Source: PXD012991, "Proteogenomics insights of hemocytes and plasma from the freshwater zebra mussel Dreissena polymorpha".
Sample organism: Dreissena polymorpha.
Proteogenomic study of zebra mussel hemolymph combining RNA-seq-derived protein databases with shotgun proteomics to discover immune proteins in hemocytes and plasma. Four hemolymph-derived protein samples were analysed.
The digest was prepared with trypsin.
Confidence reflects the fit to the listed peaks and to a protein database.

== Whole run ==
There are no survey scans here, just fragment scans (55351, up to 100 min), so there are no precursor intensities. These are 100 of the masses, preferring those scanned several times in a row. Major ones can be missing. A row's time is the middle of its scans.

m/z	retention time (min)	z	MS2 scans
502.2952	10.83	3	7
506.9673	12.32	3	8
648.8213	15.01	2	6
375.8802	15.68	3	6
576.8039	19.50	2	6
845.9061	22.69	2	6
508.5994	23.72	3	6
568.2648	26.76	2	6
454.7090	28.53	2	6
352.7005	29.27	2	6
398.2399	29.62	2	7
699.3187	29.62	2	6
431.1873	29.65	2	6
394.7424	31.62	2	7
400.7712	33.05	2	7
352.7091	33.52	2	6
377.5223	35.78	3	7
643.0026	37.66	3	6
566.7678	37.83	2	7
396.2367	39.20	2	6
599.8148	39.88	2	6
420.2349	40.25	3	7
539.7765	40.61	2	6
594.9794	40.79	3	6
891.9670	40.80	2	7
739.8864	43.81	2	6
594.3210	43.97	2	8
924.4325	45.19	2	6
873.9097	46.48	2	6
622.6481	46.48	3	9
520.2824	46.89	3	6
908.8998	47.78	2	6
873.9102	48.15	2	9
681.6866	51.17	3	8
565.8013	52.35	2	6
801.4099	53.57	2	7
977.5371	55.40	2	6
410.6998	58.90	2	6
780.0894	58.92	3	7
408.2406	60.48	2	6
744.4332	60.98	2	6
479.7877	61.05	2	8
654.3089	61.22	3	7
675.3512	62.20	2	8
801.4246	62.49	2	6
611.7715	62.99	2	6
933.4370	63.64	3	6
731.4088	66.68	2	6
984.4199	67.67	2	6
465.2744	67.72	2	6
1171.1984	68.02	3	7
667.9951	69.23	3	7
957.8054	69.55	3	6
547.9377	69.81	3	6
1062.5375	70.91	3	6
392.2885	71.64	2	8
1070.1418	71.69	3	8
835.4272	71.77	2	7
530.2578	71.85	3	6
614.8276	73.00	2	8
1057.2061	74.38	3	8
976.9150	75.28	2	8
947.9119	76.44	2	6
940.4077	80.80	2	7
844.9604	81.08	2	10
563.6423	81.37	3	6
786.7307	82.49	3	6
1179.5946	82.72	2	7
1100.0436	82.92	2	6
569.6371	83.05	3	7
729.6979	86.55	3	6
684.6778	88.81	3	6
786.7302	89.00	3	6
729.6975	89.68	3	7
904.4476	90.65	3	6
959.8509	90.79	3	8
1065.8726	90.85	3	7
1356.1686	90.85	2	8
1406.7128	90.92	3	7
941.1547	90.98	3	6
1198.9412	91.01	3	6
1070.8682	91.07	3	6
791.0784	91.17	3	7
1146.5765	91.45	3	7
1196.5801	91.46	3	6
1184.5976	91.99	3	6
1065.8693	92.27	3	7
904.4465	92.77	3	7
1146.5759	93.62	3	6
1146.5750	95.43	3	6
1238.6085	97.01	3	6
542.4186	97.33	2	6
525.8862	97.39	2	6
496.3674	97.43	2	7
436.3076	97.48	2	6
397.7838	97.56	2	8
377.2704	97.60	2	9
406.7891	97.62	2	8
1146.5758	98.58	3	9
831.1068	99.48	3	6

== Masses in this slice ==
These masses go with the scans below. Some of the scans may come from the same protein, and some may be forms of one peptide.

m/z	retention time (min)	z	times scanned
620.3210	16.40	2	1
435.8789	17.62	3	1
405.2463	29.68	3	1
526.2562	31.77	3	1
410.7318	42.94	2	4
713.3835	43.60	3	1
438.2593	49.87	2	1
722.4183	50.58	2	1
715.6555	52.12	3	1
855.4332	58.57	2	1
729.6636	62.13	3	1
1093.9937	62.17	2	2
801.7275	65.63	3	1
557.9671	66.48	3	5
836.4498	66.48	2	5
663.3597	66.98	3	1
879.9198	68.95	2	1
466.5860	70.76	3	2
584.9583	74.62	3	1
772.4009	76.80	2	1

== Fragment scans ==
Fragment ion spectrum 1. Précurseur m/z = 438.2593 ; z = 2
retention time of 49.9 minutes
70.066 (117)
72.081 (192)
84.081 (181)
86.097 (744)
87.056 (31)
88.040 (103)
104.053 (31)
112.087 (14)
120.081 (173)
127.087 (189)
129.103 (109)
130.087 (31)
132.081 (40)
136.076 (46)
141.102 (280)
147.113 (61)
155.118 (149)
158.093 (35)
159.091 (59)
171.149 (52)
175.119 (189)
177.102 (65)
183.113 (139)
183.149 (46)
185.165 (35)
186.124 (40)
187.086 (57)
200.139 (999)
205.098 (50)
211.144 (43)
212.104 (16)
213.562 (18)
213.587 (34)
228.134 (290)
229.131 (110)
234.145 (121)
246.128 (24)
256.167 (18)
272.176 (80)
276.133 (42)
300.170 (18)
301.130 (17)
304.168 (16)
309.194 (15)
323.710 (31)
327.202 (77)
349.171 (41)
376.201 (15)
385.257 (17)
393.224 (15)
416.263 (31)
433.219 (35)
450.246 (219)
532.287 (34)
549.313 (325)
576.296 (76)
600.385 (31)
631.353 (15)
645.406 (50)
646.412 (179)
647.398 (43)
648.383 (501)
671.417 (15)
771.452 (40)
Shortlist: not identified

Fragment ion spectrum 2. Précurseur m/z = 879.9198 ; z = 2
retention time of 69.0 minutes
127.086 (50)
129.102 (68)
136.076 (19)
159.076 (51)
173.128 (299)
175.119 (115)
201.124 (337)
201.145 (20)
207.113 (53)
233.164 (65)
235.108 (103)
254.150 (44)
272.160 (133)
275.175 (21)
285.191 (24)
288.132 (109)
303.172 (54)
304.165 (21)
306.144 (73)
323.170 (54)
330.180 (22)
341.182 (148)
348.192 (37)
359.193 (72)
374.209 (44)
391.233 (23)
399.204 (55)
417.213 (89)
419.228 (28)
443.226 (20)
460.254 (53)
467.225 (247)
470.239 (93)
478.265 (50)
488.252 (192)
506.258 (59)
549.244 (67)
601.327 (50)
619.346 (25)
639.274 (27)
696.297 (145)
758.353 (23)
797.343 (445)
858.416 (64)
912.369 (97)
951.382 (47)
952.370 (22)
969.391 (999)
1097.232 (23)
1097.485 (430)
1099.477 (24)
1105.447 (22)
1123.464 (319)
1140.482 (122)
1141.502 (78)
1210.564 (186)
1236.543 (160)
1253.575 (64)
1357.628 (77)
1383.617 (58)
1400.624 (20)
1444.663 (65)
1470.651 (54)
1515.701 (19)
Shortlist:
1) SLASFIK(+43.01)GDTGGDYER, probability 90%
Annotation:
127.086 (50) <?>
129.102 (68) <?>
136.076 (19) <imm. Y>
159.076 (51) <internal AS>
173.128 (299) <a2+>
175.119 (115) <y1+>
201.124 (337) <b2+>
201.145 (20) <?>
207.113 (53) <internal SF-CO>
233.164 (65) <?>
235.108 (103) <internal SF>
254.150 (44) <b3-H2O+>
272.160 (133) <b3+>
275.175 (21) <?>
285.191 (24) <internal IK(+43.01)>
288.132 (109) <internal ASF-H2O>
303.172 (54) <?>
304.165 (21) <y2+>
306.144 (73) <internal ASF>
323.170 (54) <?>
330.180 (22) <internal SFI-H2O>
341.182 (148) <b4-H2O+>
348.192 (37) <internal SFI>
359.193 (72) <b4+>
374.209 (44) <?>
391.233 (23) <?>
399.204 (55) <?>
417.213 (89) <?>
419.228 (28) <internal LASF>
443.226 (20) <?>
460.254 (53) <?>
467.225 (247) <y3+>
470.239 (93) <?>
478.265 (50) <a5+>
488.252 (192) <b5-H2O+>
506.258 (59) <b5+>
549.244 (67) <?>
601.327 (50) <?>
619.346 (25) <b6+>
639.274 (27) <y5+>
696.297 (145) <y6+>
758.353 (23) <?>
797.343 (445) <y7+>
858.416 (64) <?>
912.369 (97) <y8+>
951.382 (47) <y9-H2O+>
952.370 (22) <y9-NH3+>
969.391 (999) <y9+>
1097.232 (23) <?>
1097.485 (430) <?>
1099.477 (24) <?>
1105.447 (22) <?>
1123.464 (319) <y10-NH3+>
1140.482 (122) <y10+>
1141.502 (78) <?>
1210.564 (186) <?>
1236.543 (160) <y11-NH3+>
1253.575 (64) <y11+>
1357.628 (77) <?>
1383.617 (58) <y12-NH3+>
1400.624 (20) <?>
1444.663 (65) <?>
1470.651 (54) <y13-NH3+>
1515.701 (19) <?>

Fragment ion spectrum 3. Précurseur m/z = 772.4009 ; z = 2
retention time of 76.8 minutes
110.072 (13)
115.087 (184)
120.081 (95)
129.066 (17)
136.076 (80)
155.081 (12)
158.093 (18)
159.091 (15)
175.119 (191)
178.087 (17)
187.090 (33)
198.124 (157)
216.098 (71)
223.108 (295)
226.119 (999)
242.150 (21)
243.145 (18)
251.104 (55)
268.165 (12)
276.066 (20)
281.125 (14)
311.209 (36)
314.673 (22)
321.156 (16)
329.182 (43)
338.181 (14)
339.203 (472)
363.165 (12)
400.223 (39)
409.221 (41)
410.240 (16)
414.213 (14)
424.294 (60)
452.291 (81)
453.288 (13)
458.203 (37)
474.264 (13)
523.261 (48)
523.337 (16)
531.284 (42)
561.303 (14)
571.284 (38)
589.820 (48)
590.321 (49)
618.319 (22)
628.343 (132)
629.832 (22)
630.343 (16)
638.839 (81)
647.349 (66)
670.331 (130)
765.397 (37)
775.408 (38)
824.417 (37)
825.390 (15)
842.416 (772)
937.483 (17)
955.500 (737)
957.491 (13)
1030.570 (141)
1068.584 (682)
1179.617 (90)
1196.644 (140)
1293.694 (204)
Shortlist:
1) SYPQLLATFNAYR, probability 99%
Annotation:
110.072 (13) <?>
115.087 (184) <?>
120.081 (95) <imm. F>
129.066 (17) <?>
136.076 (80) <imm. Y>
155.081 (12) <?>
158.093 (18) <y1-NH3+>
159.091 (15) <?>
175.119 (191) <y1+>
178.087 (17) <?>
187.090 (33) <?>
198.124 (157) <internal PQ-CO>
216.098 (71) <?>
223.108 (295) <a2+>
226.119 (999) <internal PQ>
242.150 (21) <internal QL>
243.145 (18) <?>
251.104 (55) <b2+>
268.165 (12) <?>
276.066 (20) <?>
281.125 (14) <?>
311.209 (36) <?>
314.673 (22) <?>
321.156 (16) <y2-NH3+>
329.182 (43) <?>
338.181 (14) <y2+>
339.203 (472) <internal PQL>
363.165 (12) <internal TFN>
400.223 (39) <?>
409.221 (41) <y3+>
410.240 (16) <?>
414.213 (14) <?>
424.294 (60) <?>
452.291 (81) <internal PQLL>
453.288 (13) <?>
458.203 (37) <b4-H2O+>
474.264 (13) <?>
523.261 (48) <y4+>
523.337 (16) <?>
531.284 (42) <?>
561.303 (14) <?>
571.284 (38) <b5-H2O+>
589.820 (48) <y10-H2O++>
590.321 (49) <y10-H2O++ isotope>
618.319 (22) <?>
628.343 (132) <?>
629.832 (22) <?>
630.343 (16) <?>
638.839 (81) <y11-NH3++>
647.349 (66) <y11++>
670.331 (130) <y5+>
765.397 (37) <?>
775.408 (38) <?>
824.417 (37) <?>
825.390 (15) <y7-NH3+>
842.416 (772) <y7+>
937.483 (17) <y8-H2O+>
955.500 (737) <y8+>
957.491 (13) <?>
1030.570 (141) <?>
1068.584 (682) <y9+>
1179.617 (90) <y10-NH3+>
1196.644 (140) <y10+>
1293.694 (204) <y11+>

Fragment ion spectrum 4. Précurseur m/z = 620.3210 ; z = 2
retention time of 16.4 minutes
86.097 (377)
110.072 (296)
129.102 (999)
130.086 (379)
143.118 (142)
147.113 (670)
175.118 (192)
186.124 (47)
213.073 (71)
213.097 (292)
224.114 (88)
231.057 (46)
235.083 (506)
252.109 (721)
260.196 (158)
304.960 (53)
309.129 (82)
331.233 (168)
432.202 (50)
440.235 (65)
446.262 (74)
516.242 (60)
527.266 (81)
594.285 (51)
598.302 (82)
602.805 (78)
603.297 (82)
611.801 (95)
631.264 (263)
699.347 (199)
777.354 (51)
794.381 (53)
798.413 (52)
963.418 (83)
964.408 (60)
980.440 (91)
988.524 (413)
Shortlist:
1) NHGKEIDDAIK, probability 99%
Annotation:
86.097 (377) <imm. L/I>
110.072 (296) <imm. H>
129.102 (999) <y1-H2O+>
130.086 (379) <y1-NH3+>
143.118 (142) <?>
147.113 (670) <y1+>
175.118 (192) <?>
186.124 (47) <internal GK>
213.073 (71) <?>
213.097 (292) <?>
224.114 (88) <a2+>
231.057 (46) <?>
235.083 (506) <b2-NH3+>
252.109 (721) <b2+>
260.196 (158) <y2+>
304.960 (53) <?>
309.129 (82) <b3+>
331.233 (168) <y3+>
432.202 (50) <?>
440.235 (65) <?>
446.262 (74) <y4+>
516.242 (60) <?>
527.266 (81) <?>
594.285 (51) <?>
598.302 (82) <?>
602.805 (78) <?>
603.297 (82) <?>
611.801 (95) <precursor-NH3++>
631.264 (263) <?>
699.347 (199) <?>
777.354 (51) <b7-NH3+>
794.381 (53) <b7+>
798.413 (52) <?>
963.418 (83) <b9-NH3+>
964.408 (60) <?>
980.440 (91) <b9+>
988.524 (413) <y9+>

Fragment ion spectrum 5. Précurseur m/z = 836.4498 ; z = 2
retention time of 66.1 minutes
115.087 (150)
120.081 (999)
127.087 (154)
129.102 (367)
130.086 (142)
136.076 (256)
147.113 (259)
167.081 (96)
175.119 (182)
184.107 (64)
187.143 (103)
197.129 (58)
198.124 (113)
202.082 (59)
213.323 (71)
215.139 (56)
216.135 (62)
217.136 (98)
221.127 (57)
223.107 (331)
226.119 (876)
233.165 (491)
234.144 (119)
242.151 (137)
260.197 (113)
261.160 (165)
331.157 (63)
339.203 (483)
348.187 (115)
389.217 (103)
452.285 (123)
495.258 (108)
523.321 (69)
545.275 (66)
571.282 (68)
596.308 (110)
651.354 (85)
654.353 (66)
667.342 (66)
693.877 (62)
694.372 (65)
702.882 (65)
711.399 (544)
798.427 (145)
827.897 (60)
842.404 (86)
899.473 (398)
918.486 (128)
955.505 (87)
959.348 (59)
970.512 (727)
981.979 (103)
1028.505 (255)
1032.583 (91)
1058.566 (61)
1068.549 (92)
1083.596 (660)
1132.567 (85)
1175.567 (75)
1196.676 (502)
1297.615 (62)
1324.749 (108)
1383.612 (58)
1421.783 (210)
Relative to scan 3, the neutral mass is about 128.10 Da heavier. Moved by the same mass: that scan's y4+ to 651.354 (y5+ here), y5+ to 798.427 (y6+ here), y7+ to 970.512 (y8+ here), y8+ to 1083.596 (y9+ here), y9+ to 1196.676 (y10+ here).
Shortlist:
1) SYPQLLATFNAYRK, probability 99%
Annotation:
115.087 (150) <?>
120.081 (999) <imm. F>
127.087 (154) <?>
129.102 (367) <y1-H2O+>
130.086 (142) <y1-NH3+>
136.076 (256) <imm. Y>
147.113 (259) <y1+>
167.081 (96) <?>
175.119 (182) <?>
184.107 (64) <?>
187.143 (103) <?>
197.129 (58) <?>
198.124 (113) <internal PQ-CO>
202.082 (59) <?>
213.323 (71) <?>
215.139 (56) <?>
216.135 (62) <?>
217.136 (98) <?>
221.127 (57) <?>
223.107 (331) <a2+>
226.119 (876) <internal PQ>
233.165 (491) <?>
234.144 (119) <?>
242.151 (137) <internal QL>
260.197 (113) <?>
261.160 (165) <?>
331.157 (63) <?>
339.203 (483) <internal PQL>
348.187 (115) <?>
389.217 (103) <?>
452.285 (123) <internal PQLL>
495.258 (108) <?>
523.321 (69) <internal PQLLA>
545.275 (66) <?>
571.282 (68) <b5-H2O+>
596.308 (110) <?>
651.354 (85) <y5+>
654.353 (66) <y11-NH3++>
667.342 (66) <?>
693.877 (62) <?>
694.372 (65) <?>
702.882 (65) <y12-NH3++>
711.399 (544) <y12++>
798.427 (145) <y6+>
827.897 (60) <?>
842.404 (86) <?>
899.473 (398) <y7+>
918.486 (128) <?>
955.505 (87) <?>
959.348 (59) <?>
970.512 (727) <y8+>
981.979 (103) <?>
1028.505 (255) <?>
1032.583 (91) <?>
1058.566 (61) <?>
1068.549 (92) <?>
1083.596 (660) <y9+>
1132.567 (85) <?>
1175.567 (75) <?>
1196.676 (502) <y10+>
1297.615 (62) <?>
1324.749 (108) <y11+>
1383.612 (58) <?>
1421.783 (210) <y12+>

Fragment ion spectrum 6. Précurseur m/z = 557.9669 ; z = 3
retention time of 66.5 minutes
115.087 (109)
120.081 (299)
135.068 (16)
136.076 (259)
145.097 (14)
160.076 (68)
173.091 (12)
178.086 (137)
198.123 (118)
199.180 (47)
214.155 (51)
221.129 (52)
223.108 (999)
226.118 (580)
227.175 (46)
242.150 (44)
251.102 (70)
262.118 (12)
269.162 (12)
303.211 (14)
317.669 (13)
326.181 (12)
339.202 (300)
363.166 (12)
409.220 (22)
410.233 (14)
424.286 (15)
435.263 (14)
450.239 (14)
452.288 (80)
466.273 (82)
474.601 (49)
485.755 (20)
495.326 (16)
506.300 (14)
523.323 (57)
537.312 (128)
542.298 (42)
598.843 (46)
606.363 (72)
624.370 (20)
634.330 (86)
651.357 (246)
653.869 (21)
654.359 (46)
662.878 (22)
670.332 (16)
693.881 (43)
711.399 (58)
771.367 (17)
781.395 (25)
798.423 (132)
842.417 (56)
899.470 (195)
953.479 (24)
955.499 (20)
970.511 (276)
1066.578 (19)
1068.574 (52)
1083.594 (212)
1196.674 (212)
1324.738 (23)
Same neutral mass as scan 5, in a different charge state and at about the same time. The peaks in common include scan 5's y5+, y6+, y7+, y8+, y9+, y10+, y11+ and y12++.
Shortlist:
1) SYPQLLATFNAYRK, probability 99%
Annotation:
115.087 (109) <?>
120.081 (299) <imm. F>
135.068 (16) <?>
136.076 (259) <imm. Y>
145.097 (14) <internal AT-CO>
160.076 (68) <?>
173.091 (12) <internal AT>
178.086 (137) <?>
198.123 (118) <internal PQ-CO>
199.180 (47) <internal LL-CO>
214.155 (51) <internal QL-CO>
221.129 (52) <?>
223.108 (999) <a2+>
226.118 (580) <internal PQ>
227.175 (46) <internal LL>
242.150 (44) <internal QL>
251.102 (70) <b2+>
262.118 (12) <internal FN>
269.162 (12) <y4++>
303.211 (14) <y2+>
317.669 (13) <y5-NH3++>
326.181 (12) <y5++>
339.202 (300) <internal PQL>
363.166 (12) <internal TFN>
409.220 (22) <?>
410.233 (14) <?>
424.286 (15) <?>
435.263 (14) <?>
450.239 (14) <y7++>
452.288 (80) <internal PQLL>
466.273 (82) <y3+>
474.601 (49) <y12+++>
485.755 (20) <y8++>
495.326 (16) <?>
506.300 (14) <?>
523.323 (57) <internal PQLLA>
537.312 (128) <y4+>
542.298 (42) <y9++>
598.843 (46) <y10++>
606.363 (72) <?>
624.370 (20) <internal PQLLAT>
634.330 (86) <y5-NH3+>
651.357 (246) <y5+>
653.869 (21) <y11-H2O++>
654.359 (46) <y11-NH3++>
662.878 (22) <y11++>
670.332 (16) <?>
693.881 (43) <?>
711.399 (58) <y12++>
771.367 (17) <?>
781.395 (25) <y6-NH3+>
798.423 (132) <y6+>
842.417 (56) <?>
899.470 (195) <y7+>
953.479 (24) <y8-NH3+>
955.499 (20) <?>
970.511 (276) <y8+>
1066.578 (19) <y9-NH3+>
1068.574 (52) <?>
1083.594 (212) <y9+>
1196.674 (212) <y10+>
1324.738 (23) <y11+>

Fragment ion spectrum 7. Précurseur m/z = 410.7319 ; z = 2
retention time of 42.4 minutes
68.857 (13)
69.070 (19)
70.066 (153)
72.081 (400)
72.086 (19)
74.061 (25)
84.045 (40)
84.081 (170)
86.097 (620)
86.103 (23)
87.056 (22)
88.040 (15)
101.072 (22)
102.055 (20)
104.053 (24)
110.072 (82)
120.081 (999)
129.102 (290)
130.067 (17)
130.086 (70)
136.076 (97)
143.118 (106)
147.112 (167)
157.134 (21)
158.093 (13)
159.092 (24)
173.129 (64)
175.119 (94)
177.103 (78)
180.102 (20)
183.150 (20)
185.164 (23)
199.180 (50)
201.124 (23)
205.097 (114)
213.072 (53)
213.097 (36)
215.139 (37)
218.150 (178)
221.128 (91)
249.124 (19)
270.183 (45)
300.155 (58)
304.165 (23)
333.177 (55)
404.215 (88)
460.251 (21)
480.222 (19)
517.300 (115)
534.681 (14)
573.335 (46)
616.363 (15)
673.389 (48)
Shortlist:
1) FGVLADAK, probability 99%
Annotation:
68.857 (13) <?>
69.070 (19) <?>
70.066 (153) <?>
72.081 (400) <imm. V>
72.086 (19) <?>
74.061 (25) <?>
84.045 (40) <?>
84.081 (170) <imm. K-NH3>
86.097 (620) <imm. L/I>
86.103 (23) <?>
87.056 (22) <?>
88.040 (15) <imm. D>
101.072 (22) <?>
102.055 (20) <?>
104.053 (24) <?>
110.072 (82) <?>
120.081 (999) <imm. F>
129.102 (290) <y1-H2O+>
130.067 (17) <?>
130.086 (70) <y1-NH3+>
136.076 (97) <?>
143.118 (106) <?>
147.112 (167) <y1+>
157.134 (21) <?>
158.093 (13) <?>
159.092 (24) <?>
173.129 (64) <?>
175.119 (94) <?>
177.103 (78) <a2+>
180.102 (20) <?>
183.150 (20) <?>
185.164 (23) <?>
199.180 (50) <?>
201.124 (23) <y2-NH3+>
205.097 (114) <b2+>
213.072 (53) <?>
213.097 (36) <?>
215.139 (37) <?>
218.150 (178) <y2+>
221.128 (91) <?>
249.124 (19) <?>
270.183 (45) <internal GVL>
300.155 (58) <internal LAD>
304.165 (23) <b3+>
333.177 (55) <y3+>
404.215 (88) <y4+>
460.251 (21) <?>
480.222 (19) <?>
517.300 (115) <y5+>
534.681 (14) <?>
573.335 (46) <?>
616.363 (15) <y6+>
673.389 (48) <y7+>

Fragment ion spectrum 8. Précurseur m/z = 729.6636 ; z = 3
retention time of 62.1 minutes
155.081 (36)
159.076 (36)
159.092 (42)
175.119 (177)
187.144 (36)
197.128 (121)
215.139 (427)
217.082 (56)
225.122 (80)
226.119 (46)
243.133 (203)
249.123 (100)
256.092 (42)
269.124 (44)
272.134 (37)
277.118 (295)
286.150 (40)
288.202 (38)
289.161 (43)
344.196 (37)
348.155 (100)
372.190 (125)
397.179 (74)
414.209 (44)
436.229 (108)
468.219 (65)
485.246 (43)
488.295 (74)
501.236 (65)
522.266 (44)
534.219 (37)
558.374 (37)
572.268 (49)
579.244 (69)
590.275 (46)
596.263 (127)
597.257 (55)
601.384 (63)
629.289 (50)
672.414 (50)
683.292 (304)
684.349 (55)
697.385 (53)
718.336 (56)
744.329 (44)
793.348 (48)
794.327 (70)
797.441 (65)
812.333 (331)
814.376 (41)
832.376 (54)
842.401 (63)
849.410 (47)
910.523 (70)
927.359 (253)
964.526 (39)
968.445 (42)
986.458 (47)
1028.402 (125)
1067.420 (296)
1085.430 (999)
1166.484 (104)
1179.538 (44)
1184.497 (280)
Shortlist: no reliable match

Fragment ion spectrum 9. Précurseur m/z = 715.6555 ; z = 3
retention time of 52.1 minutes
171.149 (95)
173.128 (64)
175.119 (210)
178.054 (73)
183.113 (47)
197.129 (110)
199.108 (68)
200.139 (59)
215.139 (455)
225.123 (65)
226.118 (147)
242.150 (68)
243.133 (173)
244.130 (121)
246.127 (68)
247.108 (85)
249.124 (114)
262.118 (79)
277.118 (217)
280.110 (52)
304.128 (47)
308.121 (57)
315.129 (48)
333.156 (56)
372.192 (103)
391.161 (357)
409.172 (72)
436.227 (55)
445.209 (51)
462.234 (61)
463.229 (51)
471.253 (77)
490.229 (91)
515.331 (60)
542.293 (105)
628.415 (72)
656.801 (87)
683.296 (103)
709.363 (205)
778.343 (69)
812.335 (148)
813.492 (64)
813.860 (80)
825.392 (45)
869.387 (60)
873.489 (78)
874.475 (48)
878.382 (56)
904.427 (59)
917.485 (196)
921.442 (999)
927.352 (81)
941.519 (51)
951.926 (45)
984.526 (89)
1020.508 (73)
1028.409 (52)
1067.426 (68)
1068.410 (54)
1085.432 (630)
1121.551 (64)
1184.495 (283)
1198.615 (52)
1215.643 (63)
Shortlist:
1) ELFEAGAN(+0.98)KVGTDESC(+57.02)FNR, probability 95%
Annotation:
171.149 (95) <?>
173.128 (64) <?>
175.119 (210) <y1+>
178.054 (73) <?>
183.113 (47) <?>
197.129 (110) <?>
199.108 (68) <?>
200.139 (59) <?>
215.139 (455) <a2+>
225.123 (65) <b2-H2O+>
226.118 (147) <?>
242.150 (68) <?>
243.133 (173) <b2+>
244.130 (121) <?>
246.127 (68) <?>
247.108 (85) <?>
249.124 (114) <?>
262.118 (79) <?>
277.118 (217) <?>
280.110 (52) <?>
304.128 (47) <?>
308.121 (57) <?>
315.129 (48) <internal AGAN(+0.98)>
333.156 (56) <?>
372.192 (103) <b3-H2O+>
391.161 (357) <?>
409.172 (72) <?>
436.227 (55) <y3+>
445.209 (51) <?>
462.234 (61) <?>
463.229 (51) <?>
471.253 (77) <?>
490.229 (91) <?>
515.331 (60) <?>
542.293 (105) <?>
628.415 (72) <?>
656.801 (87) <y11++>
683.296 (103) <y5+>
709.363 (205) <?>
778.343 (69) <y14++>
812.335 (148) <y6+>
813.492 (64) <?>
813.860 (80) <y15++>
825.392 (45) <?>
869.387 (60) <?>
873.489 (78) <?>
874.475 (48) <?>
878.382 (56) <y16++>
904.427 (59) <?>
917.485 (196) <?>
921.442 (999) <?>
927.352 (81) <?>
941.519 (51) <?>
951.926 (45) <y17++>
984.526 (89) <?>
1020.508 (73) <?>
1028.409 (52) <y8+>
1067.426 (68) <y9-H2O+>
1068.410 (54) <y9-NH3+>
1085.432 (630) <y9+>
1121.551 (64) <?>
1184.495 (283) <y10+>
1198.615 (52) <?>
1215.643 (63) <?>

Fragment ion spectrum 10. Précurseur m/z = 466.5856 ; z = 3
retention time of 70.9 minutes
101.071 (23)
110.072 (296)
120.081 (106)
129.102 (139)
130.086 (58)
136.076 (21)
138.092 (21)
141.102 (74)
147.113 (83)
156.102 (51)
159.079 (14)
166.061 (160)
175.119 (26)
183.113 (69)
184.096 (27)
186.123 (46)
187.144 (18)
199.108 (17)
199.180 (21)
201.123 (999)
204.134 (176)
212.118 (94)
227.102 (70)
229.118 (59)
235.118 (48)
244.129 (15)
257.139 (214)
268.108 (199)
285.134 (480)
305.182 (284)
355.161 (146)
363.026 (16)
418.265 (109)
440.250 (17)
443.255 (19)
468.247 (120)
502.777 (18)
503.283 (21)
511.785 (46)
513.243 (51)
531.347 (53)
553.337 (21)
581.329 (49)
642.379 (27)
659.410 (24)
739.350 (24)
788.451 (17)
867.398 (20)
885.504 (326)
Shortlist:
1) DLFHPEQLITGK, probability 99%
Annotation:
101.071 (23) <imm. Q>
110.072 (296) <imm. H>
120.081 (106) <imm. F>
129.102 (139) <y1-H2O+>
130.086 (58) <y1-NH3+>
136.076 (21) <?>
138.092 (21) <?>
141.102 (74) <?>
147.113 (83) <y1+>
156.102 (51) <?>
159.079 (14) <?>
166.061 (160) <?>
175.119 (26) <?>
183.113 (69) <?>
184.096 (27) <?>
186.123 (46) <y2-H2O+>
187.144 (18) <?>
199.108 (17) <internal PE-CO>
199.180 (21) <?>
201.123 (999) <a2+>
204.134 (176) <y2+>
212.118 (94) <?>
227.102 (70) <internal PE>
229.118 (59) <b2+>
235.118 (48) <internal HP>
244.129 (15) <?>
257.139 (214) <internal FH-CO>
268.108 (199) <?>
285.134 (480) <internal FH>
305.182 (284) <y3+>
355.161 (146) <internal PEQ>
363.026 (16) <?>
418.265 (109) <y4+>
440.250 (17) <?>
443.255 (19) <y8++>
468.247 (120) <internal PEQL>
502.777 (18) <y9-H2O++>
503.283 (21) <y9-H2O++ isotope>
511.785 (46) <y9++>
513.243 (51) <b4+>
531.347 (53) <y5+>
553.337 (21) <?>
581.329 (49) <internal PEQLI>
642.379 (27) <y6-NH3+>
659.410 (24) <y6+>
739.350 (24) <?>
788.451 (17) <y7+>
867.398 (20) <b7+>
885.504 (326) <y8+>

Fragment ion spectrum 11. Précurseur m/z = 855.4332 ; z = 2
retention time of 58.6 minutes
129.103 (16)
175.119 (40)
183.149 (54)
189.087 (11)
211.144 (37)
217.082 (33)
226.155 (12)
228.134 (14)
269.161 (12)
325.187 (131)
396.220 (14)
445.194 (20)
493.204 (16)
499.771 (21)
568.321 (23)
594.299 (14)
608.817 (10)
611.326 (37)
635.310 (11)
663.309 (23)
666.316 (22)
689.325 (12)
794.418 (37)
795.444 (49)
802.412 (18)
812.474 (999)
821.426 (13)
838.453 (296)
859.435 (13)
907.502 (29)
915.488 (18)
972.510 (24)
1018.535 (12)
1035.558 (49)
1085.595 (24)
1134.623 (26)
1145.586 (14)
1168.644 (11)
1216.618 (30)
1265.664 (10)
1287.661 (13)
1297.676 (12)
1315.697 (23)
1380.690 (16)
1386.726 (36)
Shortlist:
1) SEIDMVQIKSEFQR, probability 90%
Annotation:
129.103 (16) <?>
175.119 (40) <y1+>
183.149 (54) <?>
189.087 (11) <a2+>
211.144 (37) <?>
217.082 (33) <b2+>
226.155 (12) <?>
228.134 (14) <?>
269.161 (12) <?>
325.187 (131) <?>
396.220 (14) <?>
445.194 (20) <b4+>
493.204 (16) <?>
499.771 (21) <?>
568.321 (23) <?>
594.299 (14) <?>
608.817 (10) <?>
611.326 (37) <?>
635.310 (11) <?>
663.309 (23) <?>
666.316 (22) <y5+>
689.325 (12) <?>
794.418 (37) <y6+>
795.444 (49) <?>
802.412 (18) <?>
812.474 (999) <?>
821.426 (13) <?>
838.453 (296) <?>
859.435 (13) <?>
907.502 (29) <y7+>
915.488 (18) <?>
972.510 (24) <?>
1018.535 (12) <y8-NH3+>
1035.558 (49) <y8+>
1085.595 (24) <?>
1134.623 (26) <y9+>
1145.586 (14) <?>
1168.644 (11) <?>
1216.618 (30) <?>
1265.664 (10) <y10+>
1287.661 (13) <?>
1297.676 (12) <?>
1315.697 (23) <?>
1380.690 (16) <y11+>
1386.726 (36) <?>

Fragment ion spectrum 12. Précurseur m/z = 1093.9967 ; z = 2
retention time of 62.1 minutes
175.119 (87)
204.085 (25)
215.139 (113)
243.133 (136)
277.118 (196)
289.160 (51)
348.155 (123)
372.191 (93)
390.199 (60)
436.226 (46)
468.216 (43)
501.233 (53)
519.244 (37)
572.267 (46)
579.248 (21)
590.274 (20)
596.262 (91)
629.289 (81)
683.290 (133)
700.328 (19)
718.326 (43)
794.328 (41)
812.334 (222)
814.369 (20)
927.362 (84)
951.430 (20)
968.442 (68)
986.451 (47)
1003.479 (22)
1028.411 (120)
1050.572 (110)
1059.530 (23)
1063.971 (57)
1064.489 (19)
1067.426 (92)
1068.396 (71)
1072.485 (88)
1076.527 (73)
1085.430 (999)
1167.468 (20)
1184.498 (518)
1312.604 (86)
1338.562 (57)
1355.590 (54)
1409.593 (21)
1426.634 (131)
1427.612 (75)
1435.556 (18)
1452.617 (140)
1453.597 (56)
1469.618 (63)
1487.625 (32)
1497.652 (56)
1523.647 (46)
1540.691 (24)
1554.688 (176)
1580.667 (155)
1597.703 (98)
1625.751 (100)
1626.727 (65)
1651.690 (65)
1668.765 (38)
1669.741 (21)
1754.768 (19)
Against scan 9, this peptide measures about 42.03 Da heavier. Recurring here: that scan's b2+, y1+, y3+, y5+, y6+, y8+, y9+ and y10+.
Shortlist:
1) ELFEAGANK(+43.01)VGTDESC(+57.02)FNR, probability 90%
Annotation:
175.119 (87) <y1+>
204.085 (25) <?>
215.139 (113) <a2+>
243.133 (136) <b2+>
277.118 (196) <internal FE>
289.160 (51) <y2+>
348.155 (123) <internal FEA>
372.191 (93) <b3-H2O+>
390.199 (60) <b3+>
436.226 (46) <y3+>
468.216 (43) <?>
501.233 (53) <b4-H2O+>
519.244 (37) <b4+>
572.267 (46) <b5-H2O+>
579.248 (21) <?>
590.274 (20) <b5+>
596.262 (91) <y4+>
629.289 (81) <b6-H2O+>
683.290 (133) <y5+>
700.328 (19) <b7-H2O+>
718.326 (43) <?>
794.328 (41) <y6-H2O+>
812.334 (222) <y6+>
814.369 (20) <b8-H2O+>
927.362 (84) <y7+>
951.430 (20) <?>
968.442 (68) <?>
986.451 (47) <b9-NH3+>
1003.479 (22) <b9+>
1028.411 (120) <y8+>
1050.572 (110) <?>
1059.530 (23) <?>
1063.971 (57) <?>
1064.489 (19) <?>
1067.426 (92) <y9-H2O+>
1068.396 (71) <y9-NH3+>
1072.485 (88) <?>
1076.527 (73) <?>
1085.430 (999) <y9+>
1167.468 (20) <y10-NH3+>
1184.498 (518) <y10+>
1312.604 (86) <?>
1338.562 (57) <y11-NH3+>
1355.590 (54) <y11+>
1409.593 (21) <?>
1426.634 (131) <?>
1427.612 (75) <?>
1435.556 (18) <?>
1452.617 (140) <y12-NH3+>
1453.597 (56) <?>
1469.618 (63) <y12+>
1487.625 (32) <?>
1497.652 (56) <?>
1523.647 (46) <y13-NH3+>
1540.691 (24) <y13+>
1554.688 (176) <?>
1580.667 (155) <y14-NH3+>
1597.703 (98) <y14+>
1625.751 (100) <?>
1626.727 (65) <?>
1651.690 (65) <y15-NH3+>
1668.765 (38) <y15+>
1669.741 (21) <?>
1754.768 (19) <?>

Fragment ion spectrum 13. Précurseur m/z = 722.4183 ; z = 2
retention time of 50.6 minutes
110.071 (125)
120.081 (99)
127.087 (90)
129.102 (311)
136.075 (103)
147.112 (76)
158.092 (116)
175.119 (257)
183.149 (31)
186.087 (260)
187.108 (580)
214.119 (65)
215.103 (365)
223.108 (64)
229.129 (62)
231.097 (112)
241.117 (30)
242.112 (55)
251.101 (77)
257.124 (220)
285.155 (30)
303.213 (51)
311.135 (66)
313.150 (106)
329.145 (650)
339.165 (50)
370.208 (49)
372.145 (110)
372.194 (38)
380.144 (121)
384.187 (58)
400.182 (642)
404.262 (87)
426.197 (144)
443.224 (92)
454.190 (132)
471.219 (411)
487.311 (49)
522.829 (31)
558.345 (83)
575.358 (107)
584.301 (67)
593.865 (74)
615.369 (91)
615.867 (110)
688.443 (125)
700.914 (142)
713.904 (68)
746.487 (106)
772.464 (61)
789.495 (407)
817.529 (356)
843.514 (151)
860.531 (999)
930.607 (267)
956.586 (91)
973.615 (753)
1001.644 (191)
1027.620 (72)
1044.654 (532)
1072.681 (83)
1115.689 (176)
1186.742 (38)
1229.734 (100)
Shortlist:
1) DVNATIANIKTKR, probability 50%
2) another sequence or form, probability 50%
Annotation:
110.071 (125) <?>
120.081 (99) <?>
127.087 (90) <?>
129.102 (311) <?>
136.075 (103) <?>
147.112 (76) <?>
158.092 (116) <y1-NH3+>
175.119 (257) <y1+>
183.149 (31) <?>
186.087 (260) <?>
187.108 (580) <a2+>
214.119 (65) <?>
215.103 (365) <b2+>
223.108 (64) <?>
229.129 (62) <?>
231.097 (112) <?>
241.117 (30) <?>
242.112 (55) <?>
251.101 (77) <?>
257.124 (220) <?>
285.155 (30) <internal VNA>
303.213 (51) <y2+>
311.135 (66) <b3-H2O+>
313.150 (106) <?>
329.145 (650) <b3+>
339.165 (50) <?>
370.208 (49) <?>
372.145 (110) <?>
372.194 (38) <?>
380.144 (121) <?>
384.187 (58) <?>
400.182 (642) <b4+>
404.262 (87) <y3+>
426.197 (144) <?>
443.224 (92) <?>
454.190 (132) <?>
471.219 (411) <?>
487.311 (49) <?>
522.829 (31) <y9++>
558.345 (83) <y10++>
575.358 (107) <?>
584.301 (67) <?>
593.865 (74) <?>
615.369 (91) <y11++>
615.867 (110) <y11++ isotope>
688.443 (125) <?>
700.914 (142) <?>
713.904 (68) <precursor-NH3++>
746.487 (106) <?>
772.464 (61) <?>
789.495 (407) <?>
817.529 (356) <?>
843.514 (151) <?>
860.531 (999) <?>
930.607 (267) <?>
956.586 (91) <?>
973.615 (753) <?>
1001.644 (191) <?>
1027.620 (72) <y9-NH3+>
1044.654 (532) <y9+>
1072.681 (83) <?>
1115.689 (176) <y10+>
1186.742 (38) <?>
1229.734 (100) <y11+>

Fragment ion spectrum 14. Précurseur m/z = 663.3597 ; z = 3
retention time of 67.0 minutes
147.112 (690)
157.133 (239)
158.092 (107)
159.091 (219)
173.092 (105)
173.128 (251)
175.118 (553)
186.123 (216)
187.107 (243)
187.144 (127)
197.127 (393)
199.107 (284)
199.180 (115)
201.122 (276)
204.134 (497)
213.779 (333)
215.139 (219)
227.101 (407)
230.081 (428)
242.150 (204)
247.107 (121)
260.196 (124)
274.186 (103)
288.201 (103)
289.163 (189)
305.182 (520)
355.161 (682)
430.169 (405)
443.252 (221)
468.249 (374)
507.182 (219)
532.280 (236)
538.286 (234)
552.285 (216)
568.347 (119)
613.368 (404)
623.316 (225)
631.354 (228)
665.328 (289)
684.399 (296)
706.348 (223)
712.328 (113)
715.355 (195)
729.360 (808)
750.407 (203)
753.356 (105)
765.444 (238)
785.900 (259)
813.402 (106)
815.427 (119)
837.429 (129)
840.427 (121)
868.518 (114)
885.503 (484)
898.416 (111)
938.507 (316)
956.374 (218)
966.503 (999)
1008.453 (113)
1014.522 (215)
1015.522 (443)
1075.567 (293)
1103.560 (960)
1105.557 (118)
Relative to scan 10, this peptide measures about 590.32 Da heavier. Shared peaks include scan 10's y1+, y2+, y3+, y8+ and y8++. Moved by the same mass: scan 10's b4+ to 1103.560 (b9+ here).
Shortlist:
1) TGIYRDLFHPEQLITGK, probability 98%
Annotation:
147.112 (690) <y1+>
157.133 (239) <?>
158.092 (107) <?>
159.091 (219) <?>
173.092 (105) <?>
173.128 (251) <?>
175.118 (553) <?>
186.123 (216) <y2-H2O+>
187.107 (243) <y2-NH3+>
187.144 (127) <?>
197.127 (393) <?>
199.107 (284) <?>
199.180 (115) <?>
201.122 (276) <y4-NH3++>
204.134 (497) <y2+>
213.779 (333) <?>
215.139 (219) <?>
227.101 (407) <?>
230.081 (428) <?>
242.150 (204) <?>
247.107 (121) <?>
260.196 (124) <?>
274.186 (103) <?>
288.201 (103) <?>
289.163 (189) <?>
305.182 (520) <y3+>
355.161 (682) <internal PEQ>
430.169 (405) <?>
443.252 (221) <y8++>
468.249 (374) <?>
507.182 (219) <?>
532.280 (236) <?>
538.286 (234) <?>
552.285 (216) <b9++>
568.347 (119) <?>
613.368 (404) <?>
623.316 (225) <?>
631.354 (228) <?>
665.328 (289) <b11++>
684.399 (296) <?>
706.348 (223) <b6+>
712.328 (113) <?>
715.355 (195) <?>
729.360 (808) <b12++>
750.407 (203) <?>
753.356 (105) <?>
765.444 (238) <?>
785.900 (259) <b13++>
813.402 (106) <?>
815.427 (119) <?>
837.429 (129) <?>
840.427 (121) <?>
868.518 (114) <?>
885.503 (484) <y8+>
898.416 (111) <?>
938.507 (316) <a8+>
956.374 (218) <?>
966.503 (999) <b8+>
1008.453 (113) <?>
1014.522 (215) <?>
1015.522 (443) <?>
1075.567 (293) <a9+>
1103.560 (960) <b9+>
1105.557 (118) <?>

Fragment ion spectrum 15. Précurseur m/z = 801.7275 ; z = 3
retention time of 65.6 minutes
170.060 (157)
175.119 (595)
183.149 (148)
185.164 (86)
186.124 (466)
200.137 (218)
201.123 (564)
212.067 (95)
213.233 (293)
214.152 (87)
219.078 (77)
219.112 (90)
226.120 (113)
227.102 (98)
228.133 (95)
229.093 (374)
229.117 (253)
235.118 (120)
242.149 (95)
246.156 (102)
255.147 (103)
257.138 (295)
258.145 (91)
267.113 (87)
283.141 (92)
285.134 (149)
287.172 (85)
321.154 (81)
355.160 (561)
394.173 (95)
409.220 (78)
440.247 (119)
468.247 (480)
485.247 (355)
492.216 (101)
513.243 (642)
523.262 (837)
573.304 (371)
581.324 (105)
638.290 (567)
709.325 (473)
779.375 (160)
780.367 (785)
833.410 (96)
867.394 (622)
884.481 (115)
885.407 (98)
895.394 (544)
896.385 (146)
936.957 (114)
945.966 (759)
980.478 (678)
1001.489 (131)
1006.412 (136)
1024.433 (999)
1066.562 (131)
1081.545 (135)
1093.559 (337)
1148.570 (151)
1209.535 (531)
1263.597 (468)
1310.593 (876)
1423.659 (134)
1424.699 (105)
Compared with scan 10, the neutral mass is about 1005.43 Da heavier. The peaks in common include that scan's b2+, b4+ and b7+. Shifted by that mass, divided by the ion's charge: scan 10's y2+ to 1209.535 (y11+ here), y3+ to 1310.593 (y12+ here), y4+ to 1423.659 (y13+ here), y8++ to 945.966 (y17++ here).
Shortlist:
1) DLFHPEQLITGKEDAAN(+0.98)NYAR, probability 95%
Annotation:
170.060 (157) <?>
175.119 (595) <y1+>
183.149 (148) <?>
185.164 (86) <?>
186.124 (466) <internal GK>
200.137 (218) <?>
201.123 (564) <a2+>
212.067 (95) <?>
213.233 (293) <?>
214.152 (87) <?>
219.078 (77) <?>
219.112 (90) <?>
226.120 (113) <?>
227.102 (98) <internal PE>
228.133 (95) <?>
229.093 (374) <?>
229.117 (253) <b2+>
235.118 (120) <internal HP>
242.149 (95) <internal QL>
246.156 (102) <y2+>
255.147 (103) <?>
257.138 (295) <internal FH-CO>
258.145 (91) <internal KE>
267.113 (87) <?>
283.141 (92) <?>
285.134 (149) <internal FH>
287.172 (85) <internal TGK>
321.154 (81) <?>
355.160 (561) <internal PEQ>
394.173 (95) <?>
409.220 (78) <y3+>
440.247 (119) <?>
468.247 (480) <internal PEQL>
485.247 (355) <a4+>
492.216 (101) <internal HPEQ>
513.243 (642) <b4+>
523.262 (837) <y4+>
573.304 (371) <?>
581.324 (105) <internal PEQLI>
638.290 (567) <y5+>
709.325 (473) <y6+>
779.375 (160) <?>
780.367 (785) <y7+>
833.410 (96) <?>
867.394 (622) <b7+>
884.481 (115) <?>
885.407 (98) <?>
895.394 (544) <y8+>
896.385 (146) <?>
936.957 (114) <y17-H2O++>
945.966 (759) <y17++>
980.478 (678) <b8+>
1001.489 (131) <?>
1006.412 (136) <y9-H2O+>
1024.433 (999) <y9+>
1066.562 (131) <?>
1081.545 (135) <?>
1093.559 (337) <b9+>
1148.570 (151) <?>
1209.535 (531) <y11+>
1263.597 (468) <?>
1310.593 (876) <y12+>
1423.659 (134) <y13+>
1424.699 (105) <?>

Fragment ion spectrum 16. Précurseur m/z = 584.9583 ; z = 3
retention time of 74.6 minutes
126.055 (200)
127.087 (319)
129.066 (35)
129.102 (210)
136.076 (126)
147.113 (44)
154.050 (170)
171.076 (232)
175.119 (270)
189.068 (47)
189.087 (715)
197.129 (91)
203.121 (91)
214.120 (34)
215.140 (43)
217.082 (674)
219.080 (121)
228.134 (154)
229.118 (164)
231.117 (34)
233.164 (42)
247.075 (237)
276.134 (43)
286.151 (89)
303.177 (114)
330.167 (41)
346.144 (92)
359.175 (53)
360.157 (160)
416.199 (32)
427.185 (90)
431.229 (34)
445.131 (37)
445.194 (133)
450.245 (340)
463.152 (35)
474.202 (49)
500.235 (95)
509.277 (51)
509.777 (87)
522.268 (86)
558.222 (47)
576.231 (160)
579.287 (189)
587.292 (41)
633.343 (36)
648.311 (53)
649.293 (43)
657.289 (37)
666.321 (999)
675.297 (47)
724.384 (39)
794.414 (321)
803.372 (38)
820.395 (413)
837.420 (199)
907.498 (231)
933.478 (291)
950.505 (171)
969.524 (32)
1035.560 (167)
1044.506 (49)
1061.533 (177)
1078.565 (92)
Against scan 11, this peptide measures about 43.00 Da heavier. Shared peaks include that scan's b2+, b4+, y1+ and y5+. Shifted by that mass: that scan's y6+ to 837.420, y7+ to 950.505, y8+ to 1078.565.
Shortlist:
1) SEIDMVQIK(+43.01)SEFQR, probability 90%
Annotation:
126.055 (200) <?>
127.087 (319) <?>
129.066 (35) <?>
129.102 (210) <?>
136.076 (126) <?>
147.113 (44) <?>
154.050 (170) <?>
171.076 (232) <?>
175.119 (270) <y1+>
189.068 (47) <?>
189.087 (715) <a2+>
197.129 (91) <?>
203.121 (91) <internal MV-CO>
214.120 (34) <?>
215.140 (43) <?>
217.082 (674) <b2+>
219.080 (121) <internal DM-CO>
228.134 (154) <internal VQ>
229.118 (164) <internal ID>
231.117 (34) <internal MV>
233.164 (42) <?>
247.075 (237) <internal DM>
276.134 (43) <internal FQ>
286.151 (89) <y2-NH3+>
303.177 (114) <y2+>
330.167 (41) <b3+>
346.144 (92) <internal DMV>
359.175 (53) <internal MVQ>
360.157 (160) <internal IDM>
416.199 (32) <?>
427.185 (90) <b4-H2O+>
431.229 (34) <?>
445.131 (37) <?>
445.194 (133) <b4+>
450.245 (340) <y3+>
463.152 (35) <?>
474.202 (49) <internal DMVQ>
500.235 (95) <?>
509.277 (51) <?>
509.777 (87) <?>
522.268 (86) <?>
558.222 (47) <b5-H2O+>
576.231 (160) <b5+>
579.287 (189) <y4+>
587.292 (41) <?>
633.343 (36) <?>
648.311 (53) <y5-H2O+>
649.293 (43) <y5-NH3+>
657.289 (37) <b6-H2O+>
666.321 (999) <y5+>
675.297 (47) <b6+>
724.384 (39) <?>
794.414 (321) <?>
803.372 (38) <?>
820.395 (413) <y6-NH3+>
837.420 (199) <y6+>
907.498 (231) <?>
933.478 (291) <y7-NH3+>
950.505 (171) <y7+>
969.524 (32) <?>
1035.560 (167) <?>
1044.506 (49) <?>
1061.533 (177) <y8-NH3+>
1078.565 (92) <y8+>

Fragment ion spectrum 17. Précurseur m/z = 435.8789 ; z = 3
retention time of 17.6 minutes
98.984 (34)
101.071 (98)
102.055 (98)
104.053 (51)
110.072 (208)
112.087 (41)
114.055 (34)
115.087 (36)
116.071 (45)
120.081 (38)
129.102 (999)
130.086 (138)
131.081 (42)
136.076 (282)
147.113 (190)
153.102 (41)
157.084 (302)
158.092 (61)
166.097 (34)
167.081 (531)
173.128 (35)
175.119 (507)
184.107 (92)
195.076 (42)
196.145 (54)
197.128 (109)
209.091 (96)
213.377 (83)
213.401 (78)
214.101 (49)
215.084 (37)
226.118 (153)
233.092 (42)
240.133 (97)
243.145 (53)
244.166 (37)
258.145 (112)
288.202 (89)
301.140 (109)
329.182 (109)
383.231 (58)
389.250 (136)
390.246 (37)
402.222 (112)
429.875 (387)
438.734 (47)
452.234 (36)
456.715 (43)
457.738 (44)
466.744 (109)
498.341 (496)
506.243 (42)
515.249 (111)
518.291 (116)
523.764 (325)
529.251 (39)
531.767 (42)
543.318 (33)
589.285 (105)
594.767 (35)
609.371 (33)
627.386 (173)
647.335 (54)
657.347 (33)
Shortlist:
1) QMNEREETIR, probability 99%
Annotation:
98.984 (34) <?>
101.071 (98) <a1+>
102.055 (98) <imm. E>
104.053 (51) <imm. M>
110.072 (208) <?>
112.087 (41) <imm. R-NH3>
114.055 (34) <?>
115.087 (36) <?>
116.071 (45) <?>
120.081 (38) <?>
129.102 (999) <?>
130.086 (138) <?>
131.081 (42) <?>
136.076 (282) <?>
147.113 (190) <?>
153.102 (41) <?>
157.084 (302) <?>
158.092 (61) <y1-NH3+>
166.097 (34) <?>
167.081 (531) <?>
173.128 (35) <?>
175.119 (507) <y1+>
184.107 (92) <?>
195.076 (42) <?>
196.145 (54) <?>
197.128 (109) <?>
209.091 (96) <?>
213.377 (83) <?>
213.401 (78) <?>
214.101 (49) <?>
215.084 (37) <?>
226.118 (153) <?>
233.092 (42) <?>
240.133 (97) <?>
243.145 (53) <?>
244.166 (37) <?>
258.145 (112) <?>
288.202 (89) <y2+>
301.140 (109) <?>
329.182 (109) <?>
383.231 (58) <?>
389.250 (136) <y3+>
390.246 (37) <?>
402.222 (112) <y6++>
429.875 (387) <precursor-H2O+++>
438.734 (47) <?>
452.234 (36) <?>
456.715 (43) <?>
457.738 (44) <y7-H2O++>
466.744 (109) <y7++>
498.341 (496) <?>
506.243 (42) <?>
515.249 (111) <y8-NH3++>
518.291 (116) <y4+>
523.764 (325) <y8++>
529.251 (39) <?>
531.767 (42) <?>
543.318 (33) <?>
589.285 (105) <y9++>
594.767 (35) <?>
609.371 (33) <?>
627.386 (173) <?>
647.335 (54) <y5+>
657.347 (33) <?>

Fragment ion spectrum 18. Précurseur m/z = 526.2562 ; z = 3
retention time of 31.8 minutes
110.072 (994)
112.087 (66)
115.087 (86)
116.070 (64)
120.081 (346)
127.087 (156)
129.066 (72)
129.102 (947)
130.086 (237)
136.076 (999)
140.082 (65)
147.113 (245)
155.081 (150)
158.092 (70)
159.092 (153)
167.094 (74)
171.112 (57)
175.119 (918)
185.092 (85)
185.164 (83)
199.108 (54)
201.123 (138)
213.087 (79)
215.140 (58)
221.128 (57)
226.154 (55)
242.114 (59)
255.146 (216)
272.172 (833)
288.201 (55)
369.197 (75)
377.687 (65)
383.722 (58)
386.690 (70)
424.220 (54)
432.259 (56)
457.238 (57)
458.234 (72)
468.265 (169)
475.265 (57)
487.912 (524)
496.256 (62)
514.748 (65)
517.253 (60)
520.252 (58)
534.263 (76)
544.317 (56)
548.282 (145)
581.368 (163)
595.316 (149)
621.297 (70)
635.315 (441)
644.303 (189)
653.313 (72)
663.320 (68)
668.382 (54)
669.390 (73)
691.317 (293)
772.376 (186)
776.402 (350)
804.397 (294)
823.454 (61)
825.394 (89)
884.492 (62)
Shortlist:
1) NYREQIHSFEPR as its M+1 isotope, probability 90%
Annotation:
110.072 (994) <imm. H>
112.087 (66) <imm. R-NH3>
115.087 (86) <?>
116.070 (64) <?>
120.081 (346) <imm. F>
127.087 (156) <?>
129.066 (72) <?>
129.102 (947) <?>
130.086 (237) <?>
136.076 (999) <imm. Y>
140.082 (65) <?>
147.113 (245) <?>
155.081 (150) <?>
158.092 (70) <y1-NH3+>
159.092 (153) <?>
167.094 (74) <?>
171.112 (57) <?>
175.119 (918) <y1+>
185.092 (85) <?>
185.164 (83) <?>
199.108 (54) <?>
201.123 (138) <?>
213.087 (79) <?>
215.140 (58) <?>
221.128 (57) <?>
226.154 (55) <?>
242.114 (59) <?>
255.146 (216) <y2-NH3+>
272.172 (833) <y2+>
288.201 (55) <?>
369.197 (75) <?>
377.687 (65) <y6-H2O++>
383.722 (58) <?>
386.690 (70) <y6++>
424.220 (54) <?>
432.259 (56) <?>
457.238 (57) <?>
458.234 (72) <?>
468.265 (169) <?>
475.265 (57) <?>
487.912 (524) <y11+++>
496.256 (62) <?>
514.748 (65) <b8++>
517.253 (60) <?>
520.252 (58) <precursor-NH3+++>
534.263 (76) <?>
544.317 (56) <?>
548.282 (145) <y4+>
581.368 (163) <?>
595.316 (149) <?>
621.297 (70) <?>
635.315 (441) <y5+>
644.303 (189) <?>
653.313 (72) <?>
663.320 (68) <a5+>
668.382 (54) <?>
669.390 (73) <?>
691.317 (293) <b5+>
772.376 (186) <y6+>
776.402 (350) <a6+>
804.397 (294) <b6+>
823.454 (61) <?>
825.394 (89) <?>
884.492 (62) <?>

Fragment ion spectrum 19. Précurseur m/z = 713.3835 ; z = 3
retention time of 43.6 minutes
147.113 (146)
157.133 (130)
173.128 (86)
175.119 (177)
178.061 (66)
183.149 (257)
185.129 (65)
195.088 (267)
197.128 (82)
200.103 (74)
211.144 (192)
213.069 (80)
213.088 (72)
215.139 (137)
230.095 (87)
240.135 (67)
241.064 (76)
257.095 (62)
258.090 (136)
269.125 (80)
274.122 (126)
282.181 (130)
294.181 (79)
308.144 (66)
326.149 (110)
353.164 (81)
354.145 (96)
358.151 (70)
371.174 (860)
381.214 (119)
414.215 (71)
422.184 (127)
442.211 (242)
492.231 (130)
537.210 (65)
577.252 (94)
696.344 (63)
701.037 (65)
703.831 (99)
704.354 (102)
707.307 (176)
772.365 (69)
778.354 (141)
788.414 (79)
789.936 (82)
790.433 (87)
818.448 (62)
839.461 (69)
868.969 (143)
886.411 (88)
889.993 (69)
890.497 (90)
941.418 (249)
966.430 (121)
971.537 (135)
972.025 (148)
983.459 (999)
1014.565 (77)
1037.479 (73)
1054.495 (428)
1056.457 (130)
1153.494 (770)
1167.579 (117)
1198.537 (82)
Shortlist:
1) GHYTVGKEHIDQVLDRIR as its M+2 isotope, probability 90%
Annotation:
147.113 (146) <?>
157.133 (130) <?>
173.128 (86) <?>
175.119 (177) <y1+>
178.061 (66) <?>
183.149 (257) <?>
185.129 (65) <?>
195.088 (267) <b2+>
197.128 (82) <?>
200.103 (74) <?>
211.144 (192) <?>
213.069 (80) <?>
213.088 (72) <?>
215.139 (137) <?>
230.095 (87) <?>
240.135 (67) <?>
241.064 (76) <?>
257.095 (62) <?>
258.090 (136) <?>
269.125 (80) <?>
274.122 (126) <?>
282.181 (130) <?>
294.181 (79) <?>
308.144 (66) <b6++>
326.149 (110) <?>
353.164 (81) <?>
354.145 (96) <?>
358.151 (70) <b3+>
371.174 (860) <?>
381.214 (119) <?>
414.215 (71) <?>
422.184 (127) <?>
442.211 (242) <?>
492.231 (130) <?>
537.210 (65) <?>
577.252 (94) <?>
696.344 (63) <?>
701.037 (65) <?>
703.831 (99) <?>
704.354 (102) <?>
707.307 (176) <?>
772.365 (69) <?>
778.354 (141) <?>
788.414 (79) <?>
789.936 (82) <y13++>
790.433 (87) <y13++ isotope>
818.448 (62) <?>
839.461 (69) <y14++>
868.969 (143) <?>
886.411 (88) <?>
889.993 (69) <y15++>
890.497 (90) <y15++ isotope>
941.418 (249) <?>
966.430 (121) <?>
971.537 (135) <y16++>
972.025 (148) <?>
983.459 (999) <?>
1014.565 (77) <y8+>
1037.479 (73) <?>
1054.495 (428) <?>
1056.457 (130) <?>
1153.494 (770) <?>
1167.579 (117) <?>
1198.537 (82) <?>

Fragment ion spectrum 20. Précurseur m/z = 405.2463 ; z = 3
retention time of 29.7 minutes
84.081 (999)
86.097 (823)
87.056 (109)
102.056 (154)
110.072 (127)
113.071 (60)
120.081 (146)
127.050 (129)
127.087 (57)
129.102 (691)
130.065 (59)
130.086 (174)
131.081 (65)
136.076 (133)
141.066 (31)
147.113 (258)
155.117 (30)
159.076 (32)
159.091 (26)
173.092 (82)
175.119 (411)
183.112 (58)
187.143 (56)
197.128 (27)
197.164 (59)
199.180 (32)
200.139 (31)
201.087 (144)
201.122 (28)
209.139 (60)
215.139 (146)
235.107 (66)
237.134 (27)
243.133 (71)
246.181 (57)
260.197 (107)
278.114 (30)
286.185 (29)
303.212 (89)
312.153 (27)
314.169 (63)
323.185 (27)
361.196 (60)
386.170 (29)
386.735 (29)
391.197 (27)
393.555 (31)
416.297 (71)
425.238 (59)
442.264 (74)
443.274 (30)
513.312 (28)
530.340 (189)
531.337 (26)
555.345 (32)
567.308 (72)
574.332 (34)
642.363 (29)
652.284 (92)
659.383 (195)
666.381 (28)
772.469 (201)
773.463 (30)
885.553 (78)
Shortlist:
1) KAELLENLKR, probability 99%
Annotation:
84.081 (999) <imm. K-NH3>
86.097 (823) <imm. L/I>
87.056 (109) <imm. N>
102.056 (154) <imm. E>
110.072 (127) <?>
113.071 (60) <?>
120.081 (146) <?>
127.050 (129) <?>
127.087 (57) <?>
129.102 (691) <?>
130.065 (59) <?>
130.086 (174) <?>
131.081 (65) <?>
136.076 (133) <?>
141.066 (31) <?>
147.113 (258) <?>
155.117 (30) <?>
159.076 (32) <?>
159.091 (26) <?>
173.092 (82) <?>
175.119 (411) <y1+>
183.112 (58) <b2-NH3+>
187.143 (56) <?>
197.128 (27) <?>
197.164 (59) <?>
199.180 (32) <?>
200.139 (31) <b2+>
201.087 (144) <?>
201.122 (28) <?>
209.139 (60) <?>
215.139 (146) <?>
235.107 (66) <?>
237.134 (27) <?>
243.133 (71) <?>
246.181 (57) <?>
260.197 (107) <?>
278.114 (30) <?>
286.185 (29) <y2-NH3+>
303.212 (89) <y2+>
312.153 (27) <b3-NH3+>
314.169 (63) <internal AEL>
323.185 (27) <?>
361.196 (60) <?>
386.170 (29) <?>
386.735 (29) <y6++>
391.197 (27) <?>
393.555 (31) <?>
416.297 (71) <y3+>
425.238 (59) <b4-NH3+>
442.264 (74) <b4+>
443.274 (30) <y7++>
513.312 (28) <y4-NH3+>
530.340 (189) <y4+>
531.337 (26) <?>
555.345 (32) <b5+>
567.308 (72) <?>
574.332 (34) <?>
642.363 (29) <y5-NH3+>
652.284 (92) <?>
659.383 (195) <y5+>
666.381 (28) <b6-H2O+>
772.469 (201) <y6+>
773.463 (30) <?>
885.553 (78) <y7+>

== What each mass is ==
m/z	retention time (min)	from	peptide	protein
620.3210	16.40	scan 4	NHGKEIDDAIK	Annexin (A0A9D4HQH4)
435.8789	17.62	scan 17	QMNEREETIR	SMC hinge domain-containing protein (A0A9D4GPU6)
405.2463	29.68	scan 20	KAELLENLKR	SMC hinge domain-containing protein (A0A9D4GPU6)
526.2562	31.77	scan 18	NYREQIHSFEPR as its M+1 isotope	SMC hinge domain-containing protein (A0A9D4GPU6)
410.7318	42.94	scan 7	FGVLADAK	Apoptosis inhibitor 5 (A0A9D4RW05)
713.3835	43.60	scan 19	GHYTVGKEHIDQVLDRIR as its M+2 isotope	Tubulin alpha chain (A0A9D4C2S2)
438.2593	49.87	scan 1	unknown	-
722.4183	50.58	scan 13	DVNATIANIKTKR (uncertain)	-
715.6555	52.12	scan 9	ELFEAGAN(+0.98)KVGTDESC(+57.02)FNR	Annexin (A0A9D4HQH4)
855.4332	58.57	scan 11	SEIDMVQIKSEFQR	Annexin (A0A9D4HQH4)
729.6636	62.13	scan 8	unknown	-
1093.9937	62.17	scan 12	ELFEAGANK(+43.01)VGTDESC(+57.02)FNR	Annexin (A0A9D4HQH4)
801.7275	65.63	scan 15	DLFHPEQLITGKEDAAN(+0.98)NYAR	Tubulin alpha chain (A0A9D4C2S2)
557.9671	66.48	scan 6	SYPQLLATFNAYRK	Annexin (A0A9D4HQH4)
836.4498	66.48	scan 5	SYPQLLATFNAYRK	Annexin (A0A9D4HQH4)
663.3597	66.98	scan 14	TGIYRDLFHPEQLITGK	Tubulin alpha chain (A0A9D4C2S2)
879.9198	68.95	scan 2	SLASFIK(+43.01)GDTGGDYER	Annexin (A0A9D4HQH4)
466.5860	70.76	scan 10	DLFHPEQLITGK	Tubulin alpha chain (A0A9D4C2S2)
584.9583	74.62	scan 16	SEIDMVQIK(+43.01)SEFQR	Annexin (A0A9D4HQH4)
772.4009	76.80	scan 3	SYPQLLATFNAYR	Annexin (A0A9D4HQH4)

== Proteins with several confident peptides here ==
- Scans 2, 3, 4, 5, 6, 9, 11, 12 and 16: 6 peptides of Annexin (DPMN_055249, A0A9D4HQH4). These scans cover residues 178-196, 202-226, 277-290 and 295-310 of its 319 residues.
- Scans 10, 14, 15 and 19: 4 peptides of Tubulin alpha chain (DPMN_058801, A0A9D4C2S2). These scans cover residues 80-123 of its 451 residues.
- Scans 17, 18 and 20: 3 peptides of SMC hinge domain-containing protein (DPMN_121292, A0A9D4GPU6). These scans cover residues 464-473, 702-713 and 720-729 of its 1217 residues.